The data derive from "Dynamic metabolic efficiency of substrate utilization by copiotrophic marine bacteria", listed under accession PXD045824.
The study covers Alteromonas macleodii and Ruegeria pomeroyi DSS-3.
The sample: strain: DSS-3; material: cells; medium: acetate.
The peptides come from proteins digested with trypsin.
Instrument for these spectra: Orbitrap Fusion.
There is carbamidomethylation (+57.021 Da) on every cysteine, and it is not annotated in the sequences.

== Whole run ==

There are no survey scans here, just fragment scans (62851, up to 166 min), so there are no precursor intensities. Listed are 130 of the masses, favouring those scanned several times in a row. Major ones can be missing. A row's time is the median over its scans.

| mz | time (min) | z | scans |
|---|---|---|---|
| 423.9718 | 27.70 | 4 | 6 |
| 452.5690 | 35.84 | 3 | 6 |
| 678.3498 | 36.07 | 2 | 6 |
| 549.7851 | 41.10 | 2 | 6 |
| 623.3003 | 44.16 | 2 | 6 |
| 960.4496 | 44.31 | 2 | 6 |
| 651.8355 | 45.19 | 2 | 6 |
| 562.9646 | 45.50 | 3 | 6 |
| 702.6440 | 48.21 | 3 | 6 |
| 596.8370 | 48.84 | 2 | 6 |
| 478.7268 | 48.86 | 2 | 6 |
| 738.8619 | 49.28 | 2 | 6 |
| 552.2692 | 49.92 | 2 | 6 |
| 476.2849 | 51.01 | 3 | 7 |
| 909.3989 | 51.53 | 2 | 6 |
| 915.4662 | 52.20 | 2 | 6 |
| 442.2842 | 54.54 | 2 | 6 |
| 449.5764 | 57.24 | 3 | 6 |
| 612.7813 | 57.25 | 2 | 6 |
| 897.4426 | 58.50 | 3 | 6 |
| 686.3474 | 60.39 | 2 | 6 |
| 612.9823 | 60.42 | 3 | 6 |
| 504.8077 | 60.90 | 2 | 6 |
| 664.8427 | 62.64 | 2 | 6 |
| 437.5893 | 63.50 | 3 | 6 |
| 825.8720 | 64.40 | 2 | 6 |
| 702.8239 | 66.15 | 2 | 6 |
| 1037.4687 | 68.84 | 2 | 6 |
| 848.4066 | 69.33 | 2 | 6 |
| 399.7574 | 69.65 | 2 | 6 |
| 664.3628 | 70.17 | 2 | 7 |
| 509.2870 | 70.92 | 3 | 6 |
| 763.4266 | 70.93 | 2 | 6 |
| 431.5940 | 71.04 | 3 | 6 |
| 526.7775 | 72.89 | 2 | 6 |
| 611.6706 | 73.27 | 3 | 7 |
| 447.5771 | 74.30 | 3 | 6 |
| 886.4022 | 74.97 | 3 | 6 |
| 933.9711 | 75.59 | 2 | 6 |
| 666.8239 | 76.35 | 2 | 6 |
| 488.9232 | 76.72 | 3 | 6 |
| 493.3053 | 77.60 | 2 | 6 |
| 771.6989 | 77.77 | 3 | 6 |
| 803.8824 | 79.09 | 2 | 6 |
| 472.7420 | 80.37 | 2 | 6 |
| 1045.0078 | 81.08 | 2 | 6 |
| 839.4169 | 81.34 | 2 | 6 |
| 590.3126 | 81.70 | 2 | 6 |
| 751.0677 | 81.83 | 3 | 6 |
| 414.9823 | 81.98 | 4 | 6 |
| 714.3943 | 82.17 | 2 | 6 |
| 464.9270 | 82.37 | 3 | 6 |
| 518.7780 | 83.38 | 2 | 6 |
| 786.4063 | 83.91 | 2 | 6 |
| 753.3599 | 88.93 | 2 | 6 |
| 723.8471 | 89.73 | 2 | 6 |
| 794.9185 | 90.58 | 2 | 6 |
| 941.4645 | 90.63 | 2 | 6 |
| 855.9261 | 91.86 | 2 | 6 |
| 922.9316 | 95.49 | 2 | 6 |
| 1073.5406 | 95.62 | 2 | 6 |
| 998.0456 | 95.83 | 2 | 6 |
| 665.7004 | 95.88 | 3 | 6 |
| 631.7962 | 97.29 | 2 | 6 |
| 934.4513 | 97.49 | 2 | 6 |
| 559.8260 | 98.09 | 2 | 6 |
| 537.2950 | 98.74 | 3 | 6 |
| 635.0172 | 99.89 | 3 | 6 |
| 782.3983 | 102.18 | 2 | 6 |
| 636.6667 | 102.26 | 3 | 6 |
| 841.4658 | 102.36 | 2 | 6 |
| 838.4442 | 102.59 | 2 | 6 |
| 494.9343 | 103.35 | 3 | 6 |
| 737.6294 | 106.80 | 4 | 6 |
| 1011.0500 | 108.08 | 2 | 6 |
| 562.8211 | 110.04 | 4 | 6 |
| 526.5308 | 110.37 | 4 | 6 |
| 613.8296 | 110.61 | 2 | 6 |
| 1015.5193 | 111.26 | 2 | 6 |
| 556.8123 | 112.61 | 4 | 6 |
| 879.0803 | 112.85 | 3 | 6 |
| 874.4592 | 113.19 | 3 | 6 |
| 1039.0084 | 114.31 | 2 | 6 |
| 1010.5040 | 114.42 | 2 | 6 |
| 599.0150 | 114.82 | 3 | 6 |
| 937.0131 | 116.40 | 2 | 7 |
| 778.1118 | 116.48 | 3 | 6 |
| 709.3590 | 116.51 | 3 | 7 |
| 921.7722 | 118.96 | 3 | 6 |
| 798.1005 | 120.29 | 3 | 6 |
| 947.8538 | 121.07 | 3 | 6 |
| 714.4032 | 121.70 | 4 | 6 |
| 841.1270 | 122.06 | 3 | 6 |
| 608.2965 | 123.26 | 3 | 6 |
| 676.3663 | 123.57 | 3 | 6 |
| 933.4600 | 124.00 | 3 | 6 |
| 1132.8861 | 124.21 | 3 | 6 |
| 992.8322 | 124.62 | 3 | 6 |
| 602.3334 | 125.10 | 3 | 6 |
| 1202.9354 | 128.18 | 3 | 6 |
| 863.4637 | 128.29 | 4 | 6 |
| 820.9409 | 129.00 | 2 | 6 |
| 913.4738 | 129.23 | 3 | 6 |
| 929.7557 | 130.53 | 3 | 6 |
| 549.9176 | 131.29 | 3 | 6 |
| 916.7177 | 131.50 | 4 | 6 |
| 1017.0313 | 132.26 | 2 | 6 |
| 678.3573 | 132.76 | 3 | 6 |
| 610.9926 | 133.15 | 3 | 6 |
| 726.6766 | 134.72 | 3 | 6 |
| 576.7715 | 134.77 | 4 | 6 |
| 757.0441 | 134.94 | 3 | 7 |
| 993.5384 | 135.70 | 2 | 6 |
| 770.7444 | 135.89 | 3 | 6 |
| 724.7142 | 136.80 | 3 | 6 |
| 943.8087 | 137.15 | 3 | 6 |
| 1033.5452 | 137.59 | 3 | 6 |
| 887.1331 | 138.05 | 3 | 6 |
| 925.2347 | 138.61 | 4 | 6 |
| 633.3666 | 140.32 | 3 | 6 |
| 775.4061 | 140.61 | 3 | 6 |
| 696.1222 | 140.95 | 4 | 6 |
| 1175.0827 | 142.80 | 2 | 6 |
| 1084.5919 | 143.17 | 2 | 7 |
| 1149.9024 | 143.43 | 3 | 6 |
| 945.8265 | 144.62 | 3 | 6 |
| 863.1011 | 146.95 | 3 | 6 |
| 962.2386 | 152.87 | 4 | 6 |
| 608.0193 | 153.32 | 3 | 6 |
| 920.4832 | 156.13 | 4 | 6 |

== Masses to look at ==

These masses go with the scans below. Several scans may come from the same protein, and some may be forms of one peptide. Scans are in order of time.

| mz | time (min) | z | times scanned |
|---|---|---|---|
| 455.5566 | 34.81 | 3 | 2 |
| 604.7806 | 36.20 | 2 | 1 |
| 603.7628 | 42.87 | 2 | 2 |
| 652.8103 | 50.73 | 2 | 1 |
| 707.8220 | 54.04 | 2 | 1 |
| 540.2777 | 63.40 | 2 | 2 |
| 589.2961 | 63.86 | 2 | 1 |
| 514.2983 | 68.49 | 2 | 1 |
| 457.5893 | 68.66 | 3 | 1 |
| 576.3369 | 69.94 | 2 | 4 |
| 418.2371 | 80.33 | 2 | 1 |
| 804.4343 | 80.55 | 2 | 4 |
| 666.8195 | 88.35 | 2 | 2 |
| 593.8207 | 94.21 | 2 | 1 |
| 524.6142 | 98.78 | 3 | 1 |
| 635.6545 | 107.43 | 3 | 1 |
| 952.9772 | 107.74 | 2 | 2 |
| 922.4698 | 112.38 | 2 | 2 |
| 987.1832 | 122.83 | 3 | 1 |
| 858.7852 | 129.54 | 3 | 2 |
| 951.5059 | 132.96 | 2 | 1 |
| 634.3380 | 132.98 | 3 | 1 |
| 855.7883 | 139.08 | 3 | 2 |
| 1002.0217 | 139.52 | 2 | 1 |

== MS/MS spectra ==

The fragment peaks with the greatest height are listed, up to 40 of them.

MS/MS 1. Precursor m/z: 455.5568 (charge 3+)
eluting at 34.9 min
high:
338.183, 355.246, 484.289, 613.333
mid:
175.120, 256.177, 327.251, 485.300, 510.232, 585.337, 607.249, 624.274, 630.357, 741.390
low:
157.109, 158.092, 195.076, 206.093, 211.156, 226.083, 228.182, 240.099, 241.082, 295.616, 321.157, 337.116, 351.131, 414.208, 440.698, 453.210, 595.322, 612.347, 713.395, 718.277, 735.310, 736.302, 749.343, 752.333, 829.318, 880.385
Marked peaks: y1+ +R 175.120; y2+ +Y 338.183; y3+ +D 453.210; y4+ +G 510.232; y5+ +N 624.274; y6+ +Q 752.333; b2+ +RV 256.177; b3+ +V 355.246; b4+ +E 484.289; b5+ +E 613.333; b6+ +Q 741.390; y1-H2O+ 157.109; y1-NH3+ 158.092; y2-NH3+ 321.157; y5-NH3+ 607.249; y6-NH3+ 735.310; b5-H2O+ 595.322; a2+ 228.182; a3+ 327.251; a5+ 585.337; a6+ 713.395
Leading candidate: RVVEEQNGDYR, 0.99

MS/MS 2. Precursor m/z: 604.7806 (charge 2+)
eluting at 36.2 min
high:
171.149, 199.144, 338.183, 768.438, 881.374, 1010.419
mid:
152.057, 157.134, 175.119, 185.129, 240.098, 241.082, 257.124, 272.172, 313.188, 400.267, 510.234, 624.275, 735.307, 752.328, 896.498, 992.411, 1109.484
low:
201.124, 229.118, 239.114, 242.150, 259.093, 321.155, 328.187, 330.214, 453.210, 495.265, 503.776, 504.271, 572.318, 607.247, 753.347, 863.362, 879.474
Against scan 1, this peptide measures about 156.10 Da lighter. The peaks in common include scan 1's y1+, y2+, y3+, y4+, y5+ and y6+. Shifted by that mass: that scan's b3+ to 199.144 (b2+ here), b4+ to 328.187 (b3+ here).
Marked peaks: y1+ +R 175.119; y2+ +Y 338.183; y3+ +D 453.210; y4+ +G 510.234; y5+ +N 624.275; y6+ +Q 752.328; y7+ +E 881.374; y8+ +E 1010.419; y9+ +V 1109.484; b2+ +VV 199.144; b3+ +E 328.187; y2-NH3+ 321.155; y5-NH3+ 607.247; y6-NH3+ 735.307; y7-H2O+ 863.362; y8-H2O+ 992.411; a2+ 171.149; internal-VE-CO 201.124; internal-VE 229.118; internal-EE-H2O 241.082; internal-EE 259.093
Leading candidate: VVEEQNGDYR, 0.99
Likely co-fragmented peptide: ALQQPVGDKPR/2 at m/z 604.84, with b2+ 185.129; y2+ 272.172; b3+ 313.188; y3+ 400.267; y5+ 572.318; y7+ 768.438; y8+ 896.498

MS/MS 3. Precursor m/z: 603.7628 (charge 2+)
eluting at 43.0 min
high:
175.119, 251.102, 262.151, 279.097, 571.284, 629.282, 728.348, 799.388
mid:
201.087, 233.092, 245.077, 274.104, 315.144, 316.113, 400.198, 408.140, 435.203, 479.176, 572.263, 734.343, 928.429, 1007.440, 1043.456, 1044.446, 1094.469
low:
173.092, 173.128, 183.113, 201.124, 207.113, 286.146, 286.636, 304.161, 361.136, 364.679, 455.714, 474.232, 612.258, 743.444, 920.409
Marked peaks: y1+ +R 175.119; y2+ +E 304.161; y3+ +M 435.203; y4+ +H 572.263; y5+ +G 629.282; y5++ 315.144; y6+ +V 728.348; y6++ 364.679; y7+ +A 799.388; y7++ 400.198; y8+ +E 928.429; y9+ +D 1043.456; b2+ +YD 279.097; b3+ +E 408.140; b4+ +A 479.176; y5-NH3+ 612.258; y8-H2O++ 455.714; a2+ 251.102; internal-EA-CO 173.092; internal-EA 201.087; internal-DE 245.077; internal-DEA 316.113
Leading candidate: YDEAVGHMER, 0.99

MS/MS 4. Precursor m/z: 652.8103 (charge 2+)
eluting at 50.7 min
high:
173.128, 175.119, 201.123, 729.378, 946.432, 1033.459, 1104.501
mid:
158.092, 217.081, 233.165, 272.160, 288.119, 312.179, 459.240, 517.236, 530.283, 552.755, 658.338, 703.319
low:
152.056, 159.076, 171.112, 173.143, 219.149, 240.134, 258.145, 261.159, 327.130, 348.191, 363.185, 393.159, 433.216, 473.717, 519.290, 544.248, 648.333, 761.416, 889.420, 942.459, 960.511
Marked peaks: y1+ +R 175.119; y2+ +H 312.179; y3+ +F 459.240; y4+ +A 530.283; y5+ +Q 658.338; y6+ +A 729.378; y7+ +C 889.420; y8+ +G 946.432; y8++ 473.717; y9+ +S 1033.459; y9++ 517.236; y10+ +A 1104.501; y10++ 552.755; b2+ +SI 201.123; b3+ +A 272.160; y1-NH3+ 158.092; y10-NH3++ 544.248; a2+ 173.128; internal-AS 159.076
Leading candidate: SIASGCAQAFHR, 0.99

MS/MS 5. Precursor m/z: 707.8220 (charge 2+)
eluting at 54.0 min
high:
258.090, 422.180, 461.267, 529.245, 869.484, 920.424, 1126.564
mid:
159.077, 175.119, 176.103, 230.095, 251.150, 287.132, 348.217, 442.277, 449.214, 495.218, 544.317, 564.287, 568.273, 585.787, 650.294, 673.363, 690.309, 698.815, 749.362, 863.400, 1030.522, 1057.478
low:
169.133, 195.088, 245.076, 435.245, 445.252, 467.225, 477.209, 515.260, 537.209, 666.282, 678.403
Marked peaks: y1+ +R 175.119; y3+ +CS 422.180; y4+ +D 537.209; y5+ +L 650.294; y6+ +V 749.362; y7+ +N 863.400; y8+ +G 920.424; y9+ +H 1057.478; y9++ 529.245; y10++ +L 585.787; b2+ +ED 245.076; b4+ +LH 495.218; b6+ +GN 666.282; b4-H2O+ 477.209; a4+ 467.225; precursor-H2O++ 698.815; internal-HG 195.088; internal-LH 251.150
Leading candidate: EDLHGNVLDCSR, 0.99
Likely co-fragmented peptide: TGQPCPVEVAAQR/2 at m/z 706.85, with b2+ 159.077; b3+ 287.132; y4+ 445.252; y5+ 544.317; y6+ 673.363; y8+ 869.484; y10+ 1126.564

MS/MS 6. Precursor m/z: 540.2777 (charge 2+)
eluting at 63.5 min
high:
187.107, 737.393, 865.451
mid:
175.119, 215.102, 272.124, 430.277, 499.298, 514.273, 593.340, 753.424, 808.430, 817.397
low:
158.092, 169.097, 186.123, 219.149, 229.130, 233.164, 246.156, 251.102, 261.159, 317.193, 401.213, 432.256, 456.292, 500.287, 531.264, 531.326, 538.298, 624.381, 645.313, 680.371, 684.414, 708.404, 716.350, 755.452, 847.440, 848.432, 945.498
Marked peaks: y1+ +R 175.119; y2+ +A 246.156; y3+ +A 317.193; y4+ +L 430.277; y5+ +Y 593.340; y6+ +S 680.371; y7+ +G 737.393; y8+ +A 808.430; y9+ +G 865.451; b2+ +DV 215.102; b3+ +G 272.124; y1-NH3+ 158.092; y2-NH3+ 229.130; y9-H2O+ 847.440; y9-NH3+ 848.432; a2+ 187.107; internal-SY 251.102
Leading candidate: DVGAGSYLAAR, 0.99

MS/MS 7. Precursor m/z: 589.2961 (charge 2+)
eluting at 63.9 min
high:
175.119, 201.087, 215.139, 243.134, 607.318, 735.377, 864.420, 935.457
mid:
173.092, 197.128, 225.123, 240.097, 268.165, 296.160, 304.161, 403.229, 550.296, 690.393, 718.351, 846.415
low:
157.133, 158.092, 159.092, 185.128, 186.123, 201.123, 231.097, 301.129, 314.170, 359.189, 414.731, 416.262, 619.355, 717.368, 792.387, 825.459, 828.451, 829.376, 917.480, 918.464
Marked peaks: y1+ +R 175.119; y2+ +E 304.161; y3+ +V 403.229; y4+ +F 550.296; y5+ +G 607.318; y6+ +Q 735.377; y7+ +E 864.420; y8+ +A 935.457; b2+ +EL 243.134; b3+ +A 314.170; y1-NH3+ 158.092; y6-H2O+ 717.368; y6-NH3+ 718.351; y6-H2O++ 359.189; y7-H2O+ 846.415; b2-H2O+ 225.123; b3-H2O+ 296.160; a2+ 215.139; internal-LA-CO 157.133; internal-AE-CO 173.092; internal-LA 185.128; internal-AE 201.087
Leading candidate: ELAEQGFVER, 0.99

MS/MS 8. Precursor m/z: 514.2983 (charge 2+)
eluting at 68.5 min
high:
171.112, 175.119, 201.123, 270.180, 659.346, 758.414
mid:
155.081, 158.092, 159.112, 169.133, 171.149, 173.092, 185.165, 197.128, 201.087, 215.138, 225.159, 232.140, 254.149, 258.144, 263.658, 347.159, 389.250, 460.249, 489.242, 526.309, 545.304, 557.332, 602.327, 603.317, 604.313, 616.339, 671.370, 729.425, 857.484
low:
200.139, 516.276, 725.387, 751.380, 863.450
Marked peaks: y1+ +R 175.119; y4+ +ANE 489.242; y5+ +I 602.327; y6+ +G 659.346; y7+ +V 758.414; y8+ +V 857.484; b2+ +GL 171.112; b3+ +V 270.180; y1-NH3+ 158.092
Leading candidate: GLVVGIANER, 0.99

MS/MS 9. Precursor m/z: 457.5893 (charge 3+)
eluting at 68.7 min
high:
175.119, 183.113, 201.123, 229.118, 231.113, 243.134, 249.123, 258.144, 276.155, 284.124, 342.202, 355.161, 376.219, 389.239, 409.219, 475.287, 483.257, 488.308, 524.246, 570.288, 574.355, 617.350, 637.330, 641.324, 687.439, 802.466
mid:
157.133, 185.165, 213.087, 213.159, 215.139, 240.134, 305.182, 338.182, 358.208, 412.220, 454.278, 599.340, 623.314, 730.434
Marked peaks: y2+ +EK 276.155; y3+ +L 389.239; y4+ +V 488.308; y5+ +E 617.350; y6+ +I 730.434; b6+ 570.288; b7+ +A 641.324; y2-H2O+ 258.144; y5-H2O+ 599.340; b7-H2O+ 623.314; internal-PDA 284.124; internal-PDAA 355.161; internal-AKPD 412.220
Leading candidate: SAKPDAAIEVLEK, 0.99
Likely co-fragmented peptide: LDLVVAGTK/2 at m/z 458.28, with b2+ 229.118; y3+ 305.182; b3+ 342.202; y4+ 376.219; y5+ 475.287; y6+ 574.355; y7+ 687.439; y8+ 802.466

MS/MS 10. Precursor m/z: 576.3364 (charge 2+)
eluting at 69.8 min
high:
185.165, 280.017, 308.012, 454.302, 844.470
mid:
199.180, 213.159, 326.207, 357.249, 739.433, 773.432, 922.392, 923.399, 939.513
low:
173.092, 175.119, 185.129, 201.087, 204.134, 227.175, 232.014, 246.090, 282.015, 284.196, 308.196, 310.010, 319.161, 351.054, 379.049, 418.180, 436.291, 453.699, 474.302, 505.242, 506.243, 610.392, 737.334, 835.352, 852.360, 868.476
Marked peaks: y3+ +PLK 357.249; y4+ +P 454.302; y6+ +GV 610.392; y7+ +E 739.433; y8+ +E 868.476; y9+ +A 939.513; b2+ +VL 213.159; b3+ +A 284.196; y4-H2O+ 436.291; a2+ 185.165; internal-AE-CO 173.092; internal-LA 185.129; internal-AE 201.087; internal-PPL 308.196
Leading candidate: VLAEEGVPPLK, 0.99

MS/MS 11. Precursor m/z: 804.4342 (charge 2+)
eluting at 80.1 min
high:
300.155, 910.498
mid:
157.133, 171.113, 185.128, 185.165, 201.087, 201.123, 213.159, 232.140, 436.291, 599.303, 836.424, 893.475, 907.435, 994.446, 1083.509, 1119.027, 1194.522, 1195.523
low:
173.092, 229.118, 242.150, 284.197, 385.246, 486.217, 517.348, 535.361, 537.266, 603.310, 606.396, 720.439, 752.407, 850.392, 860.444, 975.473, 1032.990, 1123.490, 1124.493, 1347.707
Against scan 10, this peptide measures about 456.20 Da heavier. Recurring here: scan 10's b2+ and b3+. Shifted by that mass: that scan's y4+ to 910.498 (y9+ here).
Marked peaks: y6+ 603.310; y9+ +PPL 910.498; b2+ +VL 213.159; b3+ +A 284.197; b6+ +EEG 599.303; y9-NH3+ 893.475; a2+ 185.165; internal-PPLK 436.291; internal-PPLKV 535.361; internal-PPLKVA 606.396
Leading candidate: VLAEEGVPPLKVANGD, 0.90
Likely co-fragmented peptide: ALDIAESGPSEGFDAK/2 at m/z 803.88, with b2+ 185.128; b3+ 300.155; y5+ 537.266; y8+ 850.392; y10+ 994.446; y11+ 1123.490; y12+ 1194.522

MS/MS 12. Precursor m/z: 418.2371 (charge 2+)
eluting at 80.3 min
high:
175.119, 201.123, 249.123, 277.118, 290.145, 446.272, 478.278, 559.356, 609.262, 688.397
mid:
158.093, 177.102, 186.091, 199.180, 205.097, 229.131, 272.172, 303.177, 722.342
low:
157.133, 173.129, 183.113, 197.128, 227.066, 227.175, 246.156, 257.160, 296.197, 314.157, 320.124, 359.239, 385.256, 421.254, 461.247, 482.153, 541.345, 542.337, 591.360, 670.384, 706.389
Marked peaks: y1+ +R 175.119; y2+ +A 246.156; y3+ +L 359.239; y4+ +S 446.272; y5+ +I 559.356; y6+ +E 688.397; b2+ +FE 277.118; y1-NH3+ 158.093; y2-NH3+ 229.131; y5-H2O+ 541.345; y6-H2O+ 670.384; a2+ 249.123; internal-IS-CO 173.129; internal-IS-H2O 183.113; internal-IS 201.123
Leading candidate: FEISLAR, 0.99

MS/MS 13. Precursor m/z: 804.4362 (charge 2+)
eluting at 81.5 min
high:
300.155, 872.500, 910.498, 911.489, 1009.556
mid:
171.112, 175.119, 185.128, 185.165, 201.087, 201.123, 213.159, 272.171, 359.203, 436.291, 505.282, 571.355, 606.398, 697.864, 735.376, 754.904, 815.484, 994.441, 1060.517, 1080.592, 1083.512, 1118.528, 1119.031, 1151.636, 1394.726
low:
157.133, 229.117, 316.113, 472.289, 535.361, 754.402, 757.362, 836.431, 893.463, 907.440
Marked peaks: y1+ +R 175.119; y2+ +P 272.171; y3+ +S 359.203; y4+ +L 472.289; y5+ +V 571.355; y7+ +MI 815.484; y8+ +G 872.500; y9+ +H 1009.556; y9++ 505.282; y10+ +A 1080.592; y11+ +A 1151.636; y14+ +GGE 1394.726; y14++ 697.864; y15++ +L 754.402; b2+ +VL 213.159; b8+ 735.376; a2+ 185.165; internal-LG 171.112; internal-EA 201.087; internal-LS 201.123; y15++ 13C 754.904
Leading candidate: VLGGEAAHGMIVLSPR selected as M+1, 0.90

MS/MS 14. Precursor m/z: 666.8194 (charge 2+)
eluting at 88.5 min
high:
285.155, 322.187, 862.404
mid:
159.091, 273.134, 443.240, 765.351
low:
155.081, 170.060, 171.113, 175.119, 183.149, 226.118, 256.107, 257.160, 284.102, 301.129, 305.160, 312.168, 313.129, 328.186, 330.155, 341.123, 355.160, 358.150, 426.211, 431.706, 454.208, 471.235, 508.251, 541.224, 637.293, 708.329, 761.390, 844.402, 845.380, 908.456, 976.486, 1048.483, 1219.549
Marked peaks: y1+ +R 175.119; y2+ +F 322.187; y4+ +AD 508.251; y5+ +E 637.293; y6+ +A 708.329; y7+ +G 765.351; y8+ +P 862.404; y8++ 431.706; y9+ +W 1048.483; y11+ +GN 1219.549; b2+ +LG 171.113; b3+ +N 285.155; b4+ +W 471.235; y2-NH3+ 305.160; y8-H2O+ 844.402; y8-NH3+ 845.380; b4-NH3+ 454.208; a3+ 257.160; a4+ 443.240; internal-PG 155.081; internal-PGA 226.118; internal-NW-CO 273.134; internal-NW 301.129; internal-PGAE 355.160; internal-GNW 358.150; internal-PGAEAD 541.224; Imm-W 159.091
Leading candidate: LGNWPGAEADFR, 0.99

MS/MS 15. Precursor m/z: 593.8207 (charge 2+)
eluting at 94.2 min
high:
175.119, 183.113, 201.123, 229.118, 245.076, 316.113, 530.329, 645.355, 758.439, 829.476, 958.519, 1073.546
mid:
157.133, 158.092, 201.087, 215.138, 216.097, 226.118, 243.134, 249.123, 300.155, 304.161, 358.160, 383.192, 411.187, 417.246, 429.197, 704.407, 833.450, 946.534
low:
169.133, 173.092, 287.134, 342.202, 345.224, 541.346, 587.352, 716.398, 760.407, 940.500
Marked peaks: y1+ +R 175.119; y2+ +E 304.161; y3+ +I 417.246; y4+ +L 530.329; y5+ +D 645.355; y6+ +L 758.439; y7+ +A 829.476; y8+ +E 958.519; y9+ +D 1073.546; b2+ +LD 229.118; b3+ +E 358.160; b4+ +A 429.197; y1-NH3+ 158.092; y2-NH3+ 287.134; y8-H2O+ 940.500; b4-H2O+ 411.187; a2+ 201.123; internal-EA-CO 173.092; internal-EA 201.087; internal-IE-CO 215.138; internal-IE 243.134; internal-DE 245.076; internal-ALD 300.155; internal-DEA 316.113; internal-LDL 342.202
Leading candidate: LDEALDLIER, 0.99

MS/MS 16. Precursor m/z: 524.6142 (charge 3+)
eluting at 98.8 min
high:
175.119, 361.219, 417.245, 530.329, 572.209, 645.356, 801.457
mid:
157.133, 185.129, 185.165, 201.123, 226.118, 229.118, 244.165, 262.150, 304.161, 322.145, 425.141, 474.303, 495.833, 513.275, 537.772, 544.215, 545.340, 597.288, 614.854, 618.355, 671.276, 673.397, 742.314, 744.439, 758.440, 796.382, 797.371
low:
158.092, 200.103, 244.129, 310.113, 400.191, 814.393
Compared with scan 15, this peptide measures about 385.19 Da heavier. Recurring here: scan 15's y1+, y2+, y3+, y4+, y5+ and y6+. Moved by the same mass: that scan's b4+ to 814.393 (b7+ here).
Marked peaks: y1+ +R 175.119; y2+ +E 304.161; y3+ +I 417.245; y4+ +L 530.329; y5+ +D 645.356; y6+ +L 758.440; b7+ 814.393; y1-NH3+ 158.092; b5-NH3+ 597.288; b7-H2O+ 796.382; b7-NH3+ 797.371; internal-AL-CO 157.133; internal-AL 185.129; internal-LD-CO 201.123; internal-LD 229.118
Leading candidate: QEKLDEALDLIER, 0.99
Likely co-fragmented peptide: DGHDFVAQALDKGAGAALVSR/4 at m/z 525.27, with y2+ 262.150; b3+ 310.113; y3+ 361.219; b4+ 425.141; y4+ 474.303; y5+ 545.340; b5+ 572.209; b6+ 671.276; y7+ 673.397; b7+ 742.314; y8+ 744.439; y9+ 801.457

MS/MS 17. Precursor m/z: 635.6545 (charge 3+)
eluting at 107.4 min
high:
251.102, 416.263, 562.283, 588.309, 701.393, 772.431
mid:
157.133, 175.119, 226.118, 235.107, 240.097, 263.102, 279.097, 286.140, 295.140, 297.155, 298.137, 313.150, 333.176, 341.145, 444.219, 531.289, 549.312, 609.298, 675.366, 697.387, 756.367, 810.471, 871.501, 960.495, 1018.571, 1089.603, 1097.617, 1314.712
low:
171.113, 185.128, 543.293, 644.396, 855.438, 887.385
Marked peaks: y1+ +R 175.119; y3+ +LQ 416.263; y4+ +D 531.289; y5+ +G 588.309; y6+ +L 701.393; y7+ +A 772.431; y8+ +V 871.501; y9+ +F 1018.571; y10+ +A 1089.603; y12+ +PQ 1314.712; b2+ +DY 279.097; b8+ 887.385; a2+ 251.102; internal-AL-CO 157.133; internal-VA 171.113; internal-AL 185.128; internal-QP 226.118; internal-LGD 286.140; internal-PSQ-H2O 295.140; internal-PQA 297.155; internal-PSQ 313.150; internal-PQAFV 543.293; internal-PSQPQA 609.298
Leading candidate: DYPSQPQAFVALGDLQR, 0.99
Likely co-fragmented peptide: DFEQQYMDGLITQGEK/3 at m/z 634.62, with b2+ 263.102; y3+ 333.176; y5+ 562.283; y6+ 675.366; y9+ 960.495

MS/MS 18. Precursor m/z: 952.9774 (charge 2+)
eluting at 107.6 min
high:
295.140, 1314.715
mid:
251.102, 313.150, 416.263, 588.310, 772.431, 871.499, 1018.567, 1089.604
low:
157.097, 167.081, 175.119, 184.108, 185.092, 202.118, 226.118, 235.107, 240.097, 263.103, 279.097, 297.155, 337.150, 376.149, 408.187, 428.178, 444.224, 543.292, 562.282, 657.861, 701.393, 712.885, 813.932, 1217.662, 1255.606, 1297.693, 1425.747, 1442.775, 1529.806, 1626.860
The same neutral mass as scan 17, in a different charge state and at about the same time. Shared peaks include that scan's y3+, y5+, y6+, y7+, y8+, y9+, y10+ and y12+.
Marked peaks: y1+ +R 175.119; y3+ +LQ 416.263; y5+ +GD 588.310; y6+ +L 701.393; y7+ +A 772.431; y8+ +V 871.499; y9+ +F 1018.567; y10+ +A 1089.604; y11+ +Q 1217.662; y12+ +P 1314.715; y12++ 657.861; y13+ +Q 1442.775; y14+ +S 1529.806; y15+ +P 1626.860; y15++ 813.932; b2+ +DY 279.097; b3+ +P 376.149; y12-NH3+ 1297.693; y13-NH3+ 1425.747; y13-H2O++ 712.885; a2+ 251.102; internal-PS-CO 157.097; internal-PS-H2O 167.081; internal-PS 185.092; internal-QP 226.118; internal-PSQ-H2O 295.140; internal-PQA 297.155; internal-PSQ 313.150; internal-PQAF 444.224; internal-PQAFV 543.292
Leading candidate: DYPSQPQAFVALGDLQR, 0.99

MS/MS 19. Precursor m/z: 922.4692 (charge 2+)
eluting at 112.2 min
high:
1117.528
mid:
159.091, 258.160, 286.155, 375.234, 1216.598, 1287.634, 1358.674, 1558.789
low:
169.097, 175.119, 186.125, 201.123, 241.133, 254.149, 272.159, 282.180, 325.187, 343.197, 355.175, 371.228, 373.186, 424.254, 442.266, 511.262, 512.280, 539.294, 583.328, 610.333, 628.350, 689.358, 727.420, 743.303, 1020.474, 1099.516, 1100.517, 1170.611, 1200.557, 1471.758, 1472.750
Marked peaks: y1+ +R 175.119; y3+ +LS 375.234; y6+ +QAD 689.358; y9+ +AME 1020.474; y10+ +P 1117.528; y11+ +V 1216.598; y12+ +A 1287.634; y13+ +A 1358.674; y14+ +L 1471.758; y15+ +S 1558.789; b2+ +WV 286.155; b3+ +S 373.186; b6+ +LAA 628.350; b7+ +V 727.420; y10-H2O+ 1099.516; b3-H2O+ 355.175; b5-H2O+ 539.294; b6-H2O+ 610.333; a2+ 258.160; internal-PA 169.097; internal-SL 201.123; internal-SLA-H2O 254.149; internal-SLA 272.159; internal-SLAA 343.197; internal-VSLA 371.228; Imm-W 159.091; y14+ 13C 1472.750
Leading candidate: WVSLAAVPAMEQADLSR, 0.99

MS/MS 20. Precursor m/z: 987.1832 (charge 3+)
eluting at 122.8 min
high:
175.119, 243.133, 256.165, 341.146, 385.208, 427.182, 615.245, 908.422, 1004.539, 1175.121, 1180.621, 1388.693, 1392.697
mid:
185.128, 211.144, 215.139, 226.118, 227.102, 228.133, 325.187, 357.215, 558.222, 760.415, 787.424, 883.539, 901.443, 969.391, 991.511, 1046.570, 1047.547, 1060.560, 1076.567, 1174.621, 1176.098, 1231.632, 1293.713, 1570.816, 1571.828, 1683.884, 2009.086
Marked peaks: y6+ 760.415; y10+ 1180.621; y11+ +L 1293.713; y13+ +NY 1570.816; y14+ +L 1683.884; y17++ +PQV 1004.539; y20++ +PDQ 1174.621; y21++ +N 1231.632; b3+ +AAL 256.165; b4+ +E 385.208; a4+ 357.215; internal-LNP 325.187; internal-PDQ 341.146; y13+ 13C 1571.828
Leading candidate: AALELNPDQPQVLNYLGYSLVEKQEK, 0.90

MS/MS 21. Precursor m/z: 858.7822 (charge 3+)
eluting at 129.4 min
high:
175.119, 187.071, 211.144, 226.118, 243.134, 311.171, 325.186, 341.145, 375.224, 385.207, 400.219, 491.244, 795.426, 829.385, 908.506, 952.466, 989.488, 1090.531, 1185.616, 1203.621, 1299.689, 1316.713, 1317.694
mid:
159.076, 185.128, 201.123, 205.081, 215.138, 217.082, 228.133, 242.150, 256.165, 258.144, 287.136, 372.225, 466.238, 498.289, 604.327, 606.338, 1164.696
Against scan 20, the neutral mass is about 385.20 Da lighter. Recurring here: scan 20's b3+ and b4+. Shifted by that mass: scan 20's y10+ to 795.426 (y7+ here), y11+ to 908.506 (y8+ here), y13+ to 1185.616 (y10+ here).
Marked peaks: y3+ +VEK 375.224; y7+ 795.426; y8+ +L 908.506; y10+ +NY 1185.616; b3+ +AAL 256.165; b4+ +E 385.207; b5+ +L 498.289; b9+ 952.466; y2-H2O+ 258.144; internal-LNP 325.186; internal-PDQ 341.145
Leading candidate: AALELNPDQPQVLNYLGYSLVEK, 0.90

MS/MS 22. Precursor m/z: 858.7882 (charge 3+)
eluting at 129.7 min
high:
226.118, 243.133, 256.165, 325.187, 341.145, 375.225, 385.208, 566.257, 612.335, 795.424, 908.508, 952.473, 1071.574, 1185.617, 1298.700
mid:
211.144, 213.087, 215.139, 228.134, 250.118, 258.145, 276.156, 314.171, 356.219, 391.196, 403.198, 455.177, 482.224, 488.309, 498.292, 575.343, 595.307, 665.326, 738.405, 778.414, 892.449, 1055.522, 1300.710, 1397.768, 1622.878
Same precursor as scan 21 and at about the same time. Recurring here: scan 21's b3+, b4+, b5+, b9+, y3+, y7+, y8+ and y10+.
Marked peaks: y2+ +EK 276.156; y3+ +V 375.225; y4+ +L 488.309; y5+ +S 575.343; y6+ +Y 738.405; y7+ +G 795.424; y8+ +L 908.508; y9+ +Y 1071.574; y10+ +N 1185.617; y11+ +L 1298.700; y12+ +V 1397.768; y14+ +PQ 1622.878; b3+ +AAL 256.165; b4+ +E 385.208; b5+ +L 498.292; b6+ +N 612.335; b9+ +PDQ 952.473; y2-H2O+ 258.145; b6-NH3+ 595.307; internal-PD 213.087; internal-LE-CO 215.139; internal-QP 226.118; internal-LN 228.134; internal-LE 243.133; internal-ALE 314.171; internal-LNP 325.187; internal-PDQ 341.145; internal-LEL 356.219; internal-LNY 391.196; internal-PDQPQ 566.257; internal-PDQPQV 665.326
Leading candidate: AALELNPDQPQVLNYLGYSLVEK, 0.99

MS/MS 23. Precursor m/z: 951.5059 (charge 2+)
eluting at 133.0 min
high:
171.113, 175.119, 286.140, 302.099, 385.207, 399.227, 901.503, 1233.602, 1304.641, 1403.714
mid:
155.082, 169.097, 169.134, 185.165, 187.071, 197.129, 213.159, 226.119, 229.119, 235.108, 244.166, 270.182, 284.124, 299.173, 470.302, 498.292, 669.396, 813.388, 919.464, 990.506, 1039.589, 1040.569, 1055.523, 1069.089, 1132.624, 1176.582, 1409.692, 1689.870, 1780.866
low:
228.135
Marked peaks: y1+ +R 175.119; y9+ 919.464; y10+ +A 990.506; y11+ +W 1176.582; y12+ +G 1233.602; y13+ +A 1304.641; y14+ +V 1403.714; b2+ +LV 213.159; b4+ +DG 385.207; b5+ +L 498.292; a2+ 185.165; internal-GL 171.113; internal-VAG 228.135; internal-GLV 270.182; internal-DGL 286.140
Leading candidate: LVDGLVAGWAEMGLGSVAR selected as M+1, 0.99

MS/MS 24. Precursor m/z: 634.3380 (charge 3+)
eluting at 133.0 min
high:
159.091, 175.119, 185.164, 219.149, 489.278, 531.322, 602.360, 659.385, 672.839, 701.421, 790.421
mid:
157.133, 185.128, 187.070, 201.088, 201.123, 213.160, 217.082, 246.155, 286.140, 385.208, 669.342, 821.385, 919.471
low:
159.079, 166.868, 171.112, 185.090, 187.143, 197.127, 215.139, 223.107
Marked peaks: y1+ +R 175.119; y2+ +A 246.155; y5+ +GSV 489.278; y6+ +L 602.360; y7+ +G 659.385; y8+ +M 790.421; y9+ +E 919.471; b2+ +LV 213.160; b4+ +DG 385.208; a2+ 185.164; internal-GL 171.112; internal-AE 201.088; internal-DGL 286.140; Imm-W 159.091
Leading candidate: LVDGLVAGWAEMGLGSVAR, 0.99

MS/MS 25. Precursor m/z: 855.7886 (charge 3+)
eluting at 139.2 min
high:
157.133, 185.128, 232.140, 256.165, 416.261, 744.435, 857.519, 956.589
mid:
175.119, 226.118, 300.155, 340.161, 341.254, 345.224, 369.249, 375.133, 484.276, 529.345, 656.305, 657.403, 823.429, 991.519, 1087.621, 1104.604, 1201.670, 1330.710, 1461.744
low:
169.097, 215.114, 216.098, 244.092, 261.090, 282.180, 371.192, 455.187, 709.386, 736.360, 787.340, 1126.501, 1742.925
Marked peaks: y1+ +R 175.119; y2+ +G 232.140; y3+ +L 345.224; y4+ +A 416.261; y5+ +L 529.345; y6+ +Q 657.403; y7+ +S 744.435; y8+ +L 857.519; y9+ +V 956.589; y10+ +M 1087.621; y11+ +N 1201.670; y12+ +E 1330.710; y13+ +M 1461.744; y16+ +PAL 1742.925; b2+ +AL 185.128; b3+ +A 256.165; b4+ +I 369.249; b5+ +D 484.276; b7+ +PQ 709.386; b8+ +N 823.429; b10+ +PA 991.519; b11+ +L 1104.604; y2-NH3+ 215.114; a2+ 157.133; a4+ 341.254; internal-PA 169.097; internal-SQ 216.098; internal-PQ 226.118; internal-EN 244.092; internal-ME 261.090; internal-PAL 282.180; internal-AID 300.155; internal-PQN 340.161; internal-MEN 375.133; internal-DPQN 455.187; internal-PALMEN 656.305
Leading candidate: ALAIDPQNPALMENMVLSQLALGR, 0.99

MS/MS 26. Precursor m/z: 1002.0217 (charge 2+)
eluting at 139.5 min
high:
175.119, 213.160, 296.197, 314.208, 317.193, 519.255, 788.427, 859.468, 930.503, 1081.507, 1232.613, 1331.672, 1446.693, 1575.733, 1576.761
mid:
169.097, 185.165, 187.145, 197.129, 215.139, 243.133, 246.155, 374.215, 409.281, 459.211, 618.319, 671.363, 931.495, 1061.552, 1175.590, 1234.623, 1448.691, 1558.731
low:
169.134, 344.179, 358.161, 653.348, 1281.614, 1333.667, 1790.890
Marked peaks: y1+ +R 175.119; y2+ +A 246.155; y3+ +A 317.193; y5+ +SD 519.255; y6+ +V 618.319; y8+ +GL 788.427; y9+ +A 859.468; y10+ +A 930.503; y11+ +M 1061.552; y12+ +N 1175.590; y13+ +G 1232.613; y14+ +V 1331.672; y15+ +D 1446.693; y16+ +E 1575.733; b2+ +LV 213.160; b3+ +T 314.208; b6+ +IED 671.363; y16-NH3+ 1558.731; b3-H2O+ 296.197; b4-H2O+ 409.281; b6-H2O+ 653.348; a2+ 185.165; internal-TI-CO 187.145; internal-TI-H2O 197.129; internal-TI 215.139; internal-IE 243.133; internal-IED 358.161; internal-TIED 459.211
Leading candidate: LVTIEDVGNMAAGLVSDAAR selected as M+1, 0.99

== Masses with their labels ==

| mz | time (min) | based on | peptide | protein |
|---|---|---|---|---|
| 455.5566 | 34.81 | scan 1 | RVVEEQNGDYR | Transcriptional regulator, GntR family (Q5LTP4) |
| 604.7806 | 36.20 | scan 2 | VVEEQNGDYR | Transcriptional regulator, GntR family (Q5LTP4) |
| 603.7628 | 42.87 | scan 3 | YDEAVGHMER | TPR domain protein (Q5LX99) |
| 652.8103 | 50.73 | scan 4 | SIASGCAQAFHR | fabI-1 |
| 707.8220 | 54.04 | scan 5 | EDLHGNVLDCSR | fabI-1 |
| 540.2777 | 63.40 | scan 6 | DVGAGSYLAAR | TPR domain protein (Q5LX99) |
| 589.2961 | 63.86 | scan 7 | ELAEQGFVER | Transcriptional regulator, GntR family (Q5LTP4) |
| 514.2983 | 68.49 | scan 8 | GLVVGIANER | fabI-1 |
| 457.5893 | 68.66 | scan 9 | SAKPDAAIEVLEK | TPR domain protein (Q5LX99) |
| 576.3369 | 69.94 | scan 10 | VLAEEGVPPLK | TPR domain protein (Q5LX99) |
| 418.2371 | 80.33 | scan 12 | FEISLAR | Transcriptional regulator, GntR family (Q5LTP4) |
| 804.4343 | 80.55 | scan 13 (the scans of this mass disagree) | VLGGEAAHGMIVLSPR selected as M+1 | phosphoserine transaminase (Q5LN58) |
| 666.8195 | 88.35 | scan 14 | LGNWPGAEADFR | TPR domain protein (Q5LX99) |
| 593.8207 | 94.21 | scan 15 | LDEALDLIER | TPR domain protein (Q5LX99) |
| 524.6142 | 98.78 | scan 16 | QEKLDEALDLIER | TPR domain protein (Q5LX99) |
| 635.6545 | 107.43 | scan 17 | DYPSQPQAFVALGDLQR | TPR domain protein (Q5LX99) |
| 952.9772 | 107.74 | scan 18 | DYPSQPQAFVALGDLQR | TPR domain protein (Q5LX99) |
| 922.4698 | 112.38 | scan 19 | WVSLAAVPAMEQADLSR | Transcriptional regulator, GntR family (Q5LTP4) |
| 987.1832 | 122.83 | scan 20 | AALELNPDQPQVLNYLGYSLVEKQEK | TPR domain protein (Q5LX99) |
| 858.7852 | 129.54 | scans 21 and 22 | AALELNPDQPQVLNYLGYSLVEK | TPR domain protein (Q5LX99) |
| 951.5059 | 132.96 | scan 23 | LVDGLVAGWAEMGLGSVAR selected as M+1 | TPR domain protein (Q5LX99) |
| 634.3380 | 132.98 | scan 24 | LVDGLVAGWAEMGLGSVAR | TPR domain protein (Q5LX99) |
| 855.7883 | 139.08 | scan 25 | ALAIDPQNPALMENMVLSQLALGR | TPR domain protein (Q5LX99) |
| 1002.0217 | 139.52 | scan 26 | LVTIEDVGNMAAGLVSDAAR selected as M+1 | fabI-1 |

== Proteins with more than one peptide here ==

- Scans 1, 2, 7, 12 and 19: 5 peptides of Transcriptional regulator, GntR family (SPO1369, Q5LTP4). These scans cover residues 54-63, 81-98 and 145-161 of its 233 residues.
- Scans 3, 6, 9, 10, 11, 14, 15, 16, 17, 18, 20, 21, 22, 23, 24 and 25: 13 peptides of TPR domain protein (SPO0317, Q5LX99). These scans cover residues 66-76, 94-117, 168-186, 379-391, 395-411, 451-498, 523-532 and 596-611 of its 611 residues.
- Scans 4, 5, 8 and 26: 4 peptides of Enoyl-[acyl-carrier-protein] reductase [NADH] (fabI-1, Q5LWR9). These scans cover residues 9-30, 98-109 and 218-237 of its 254 residues.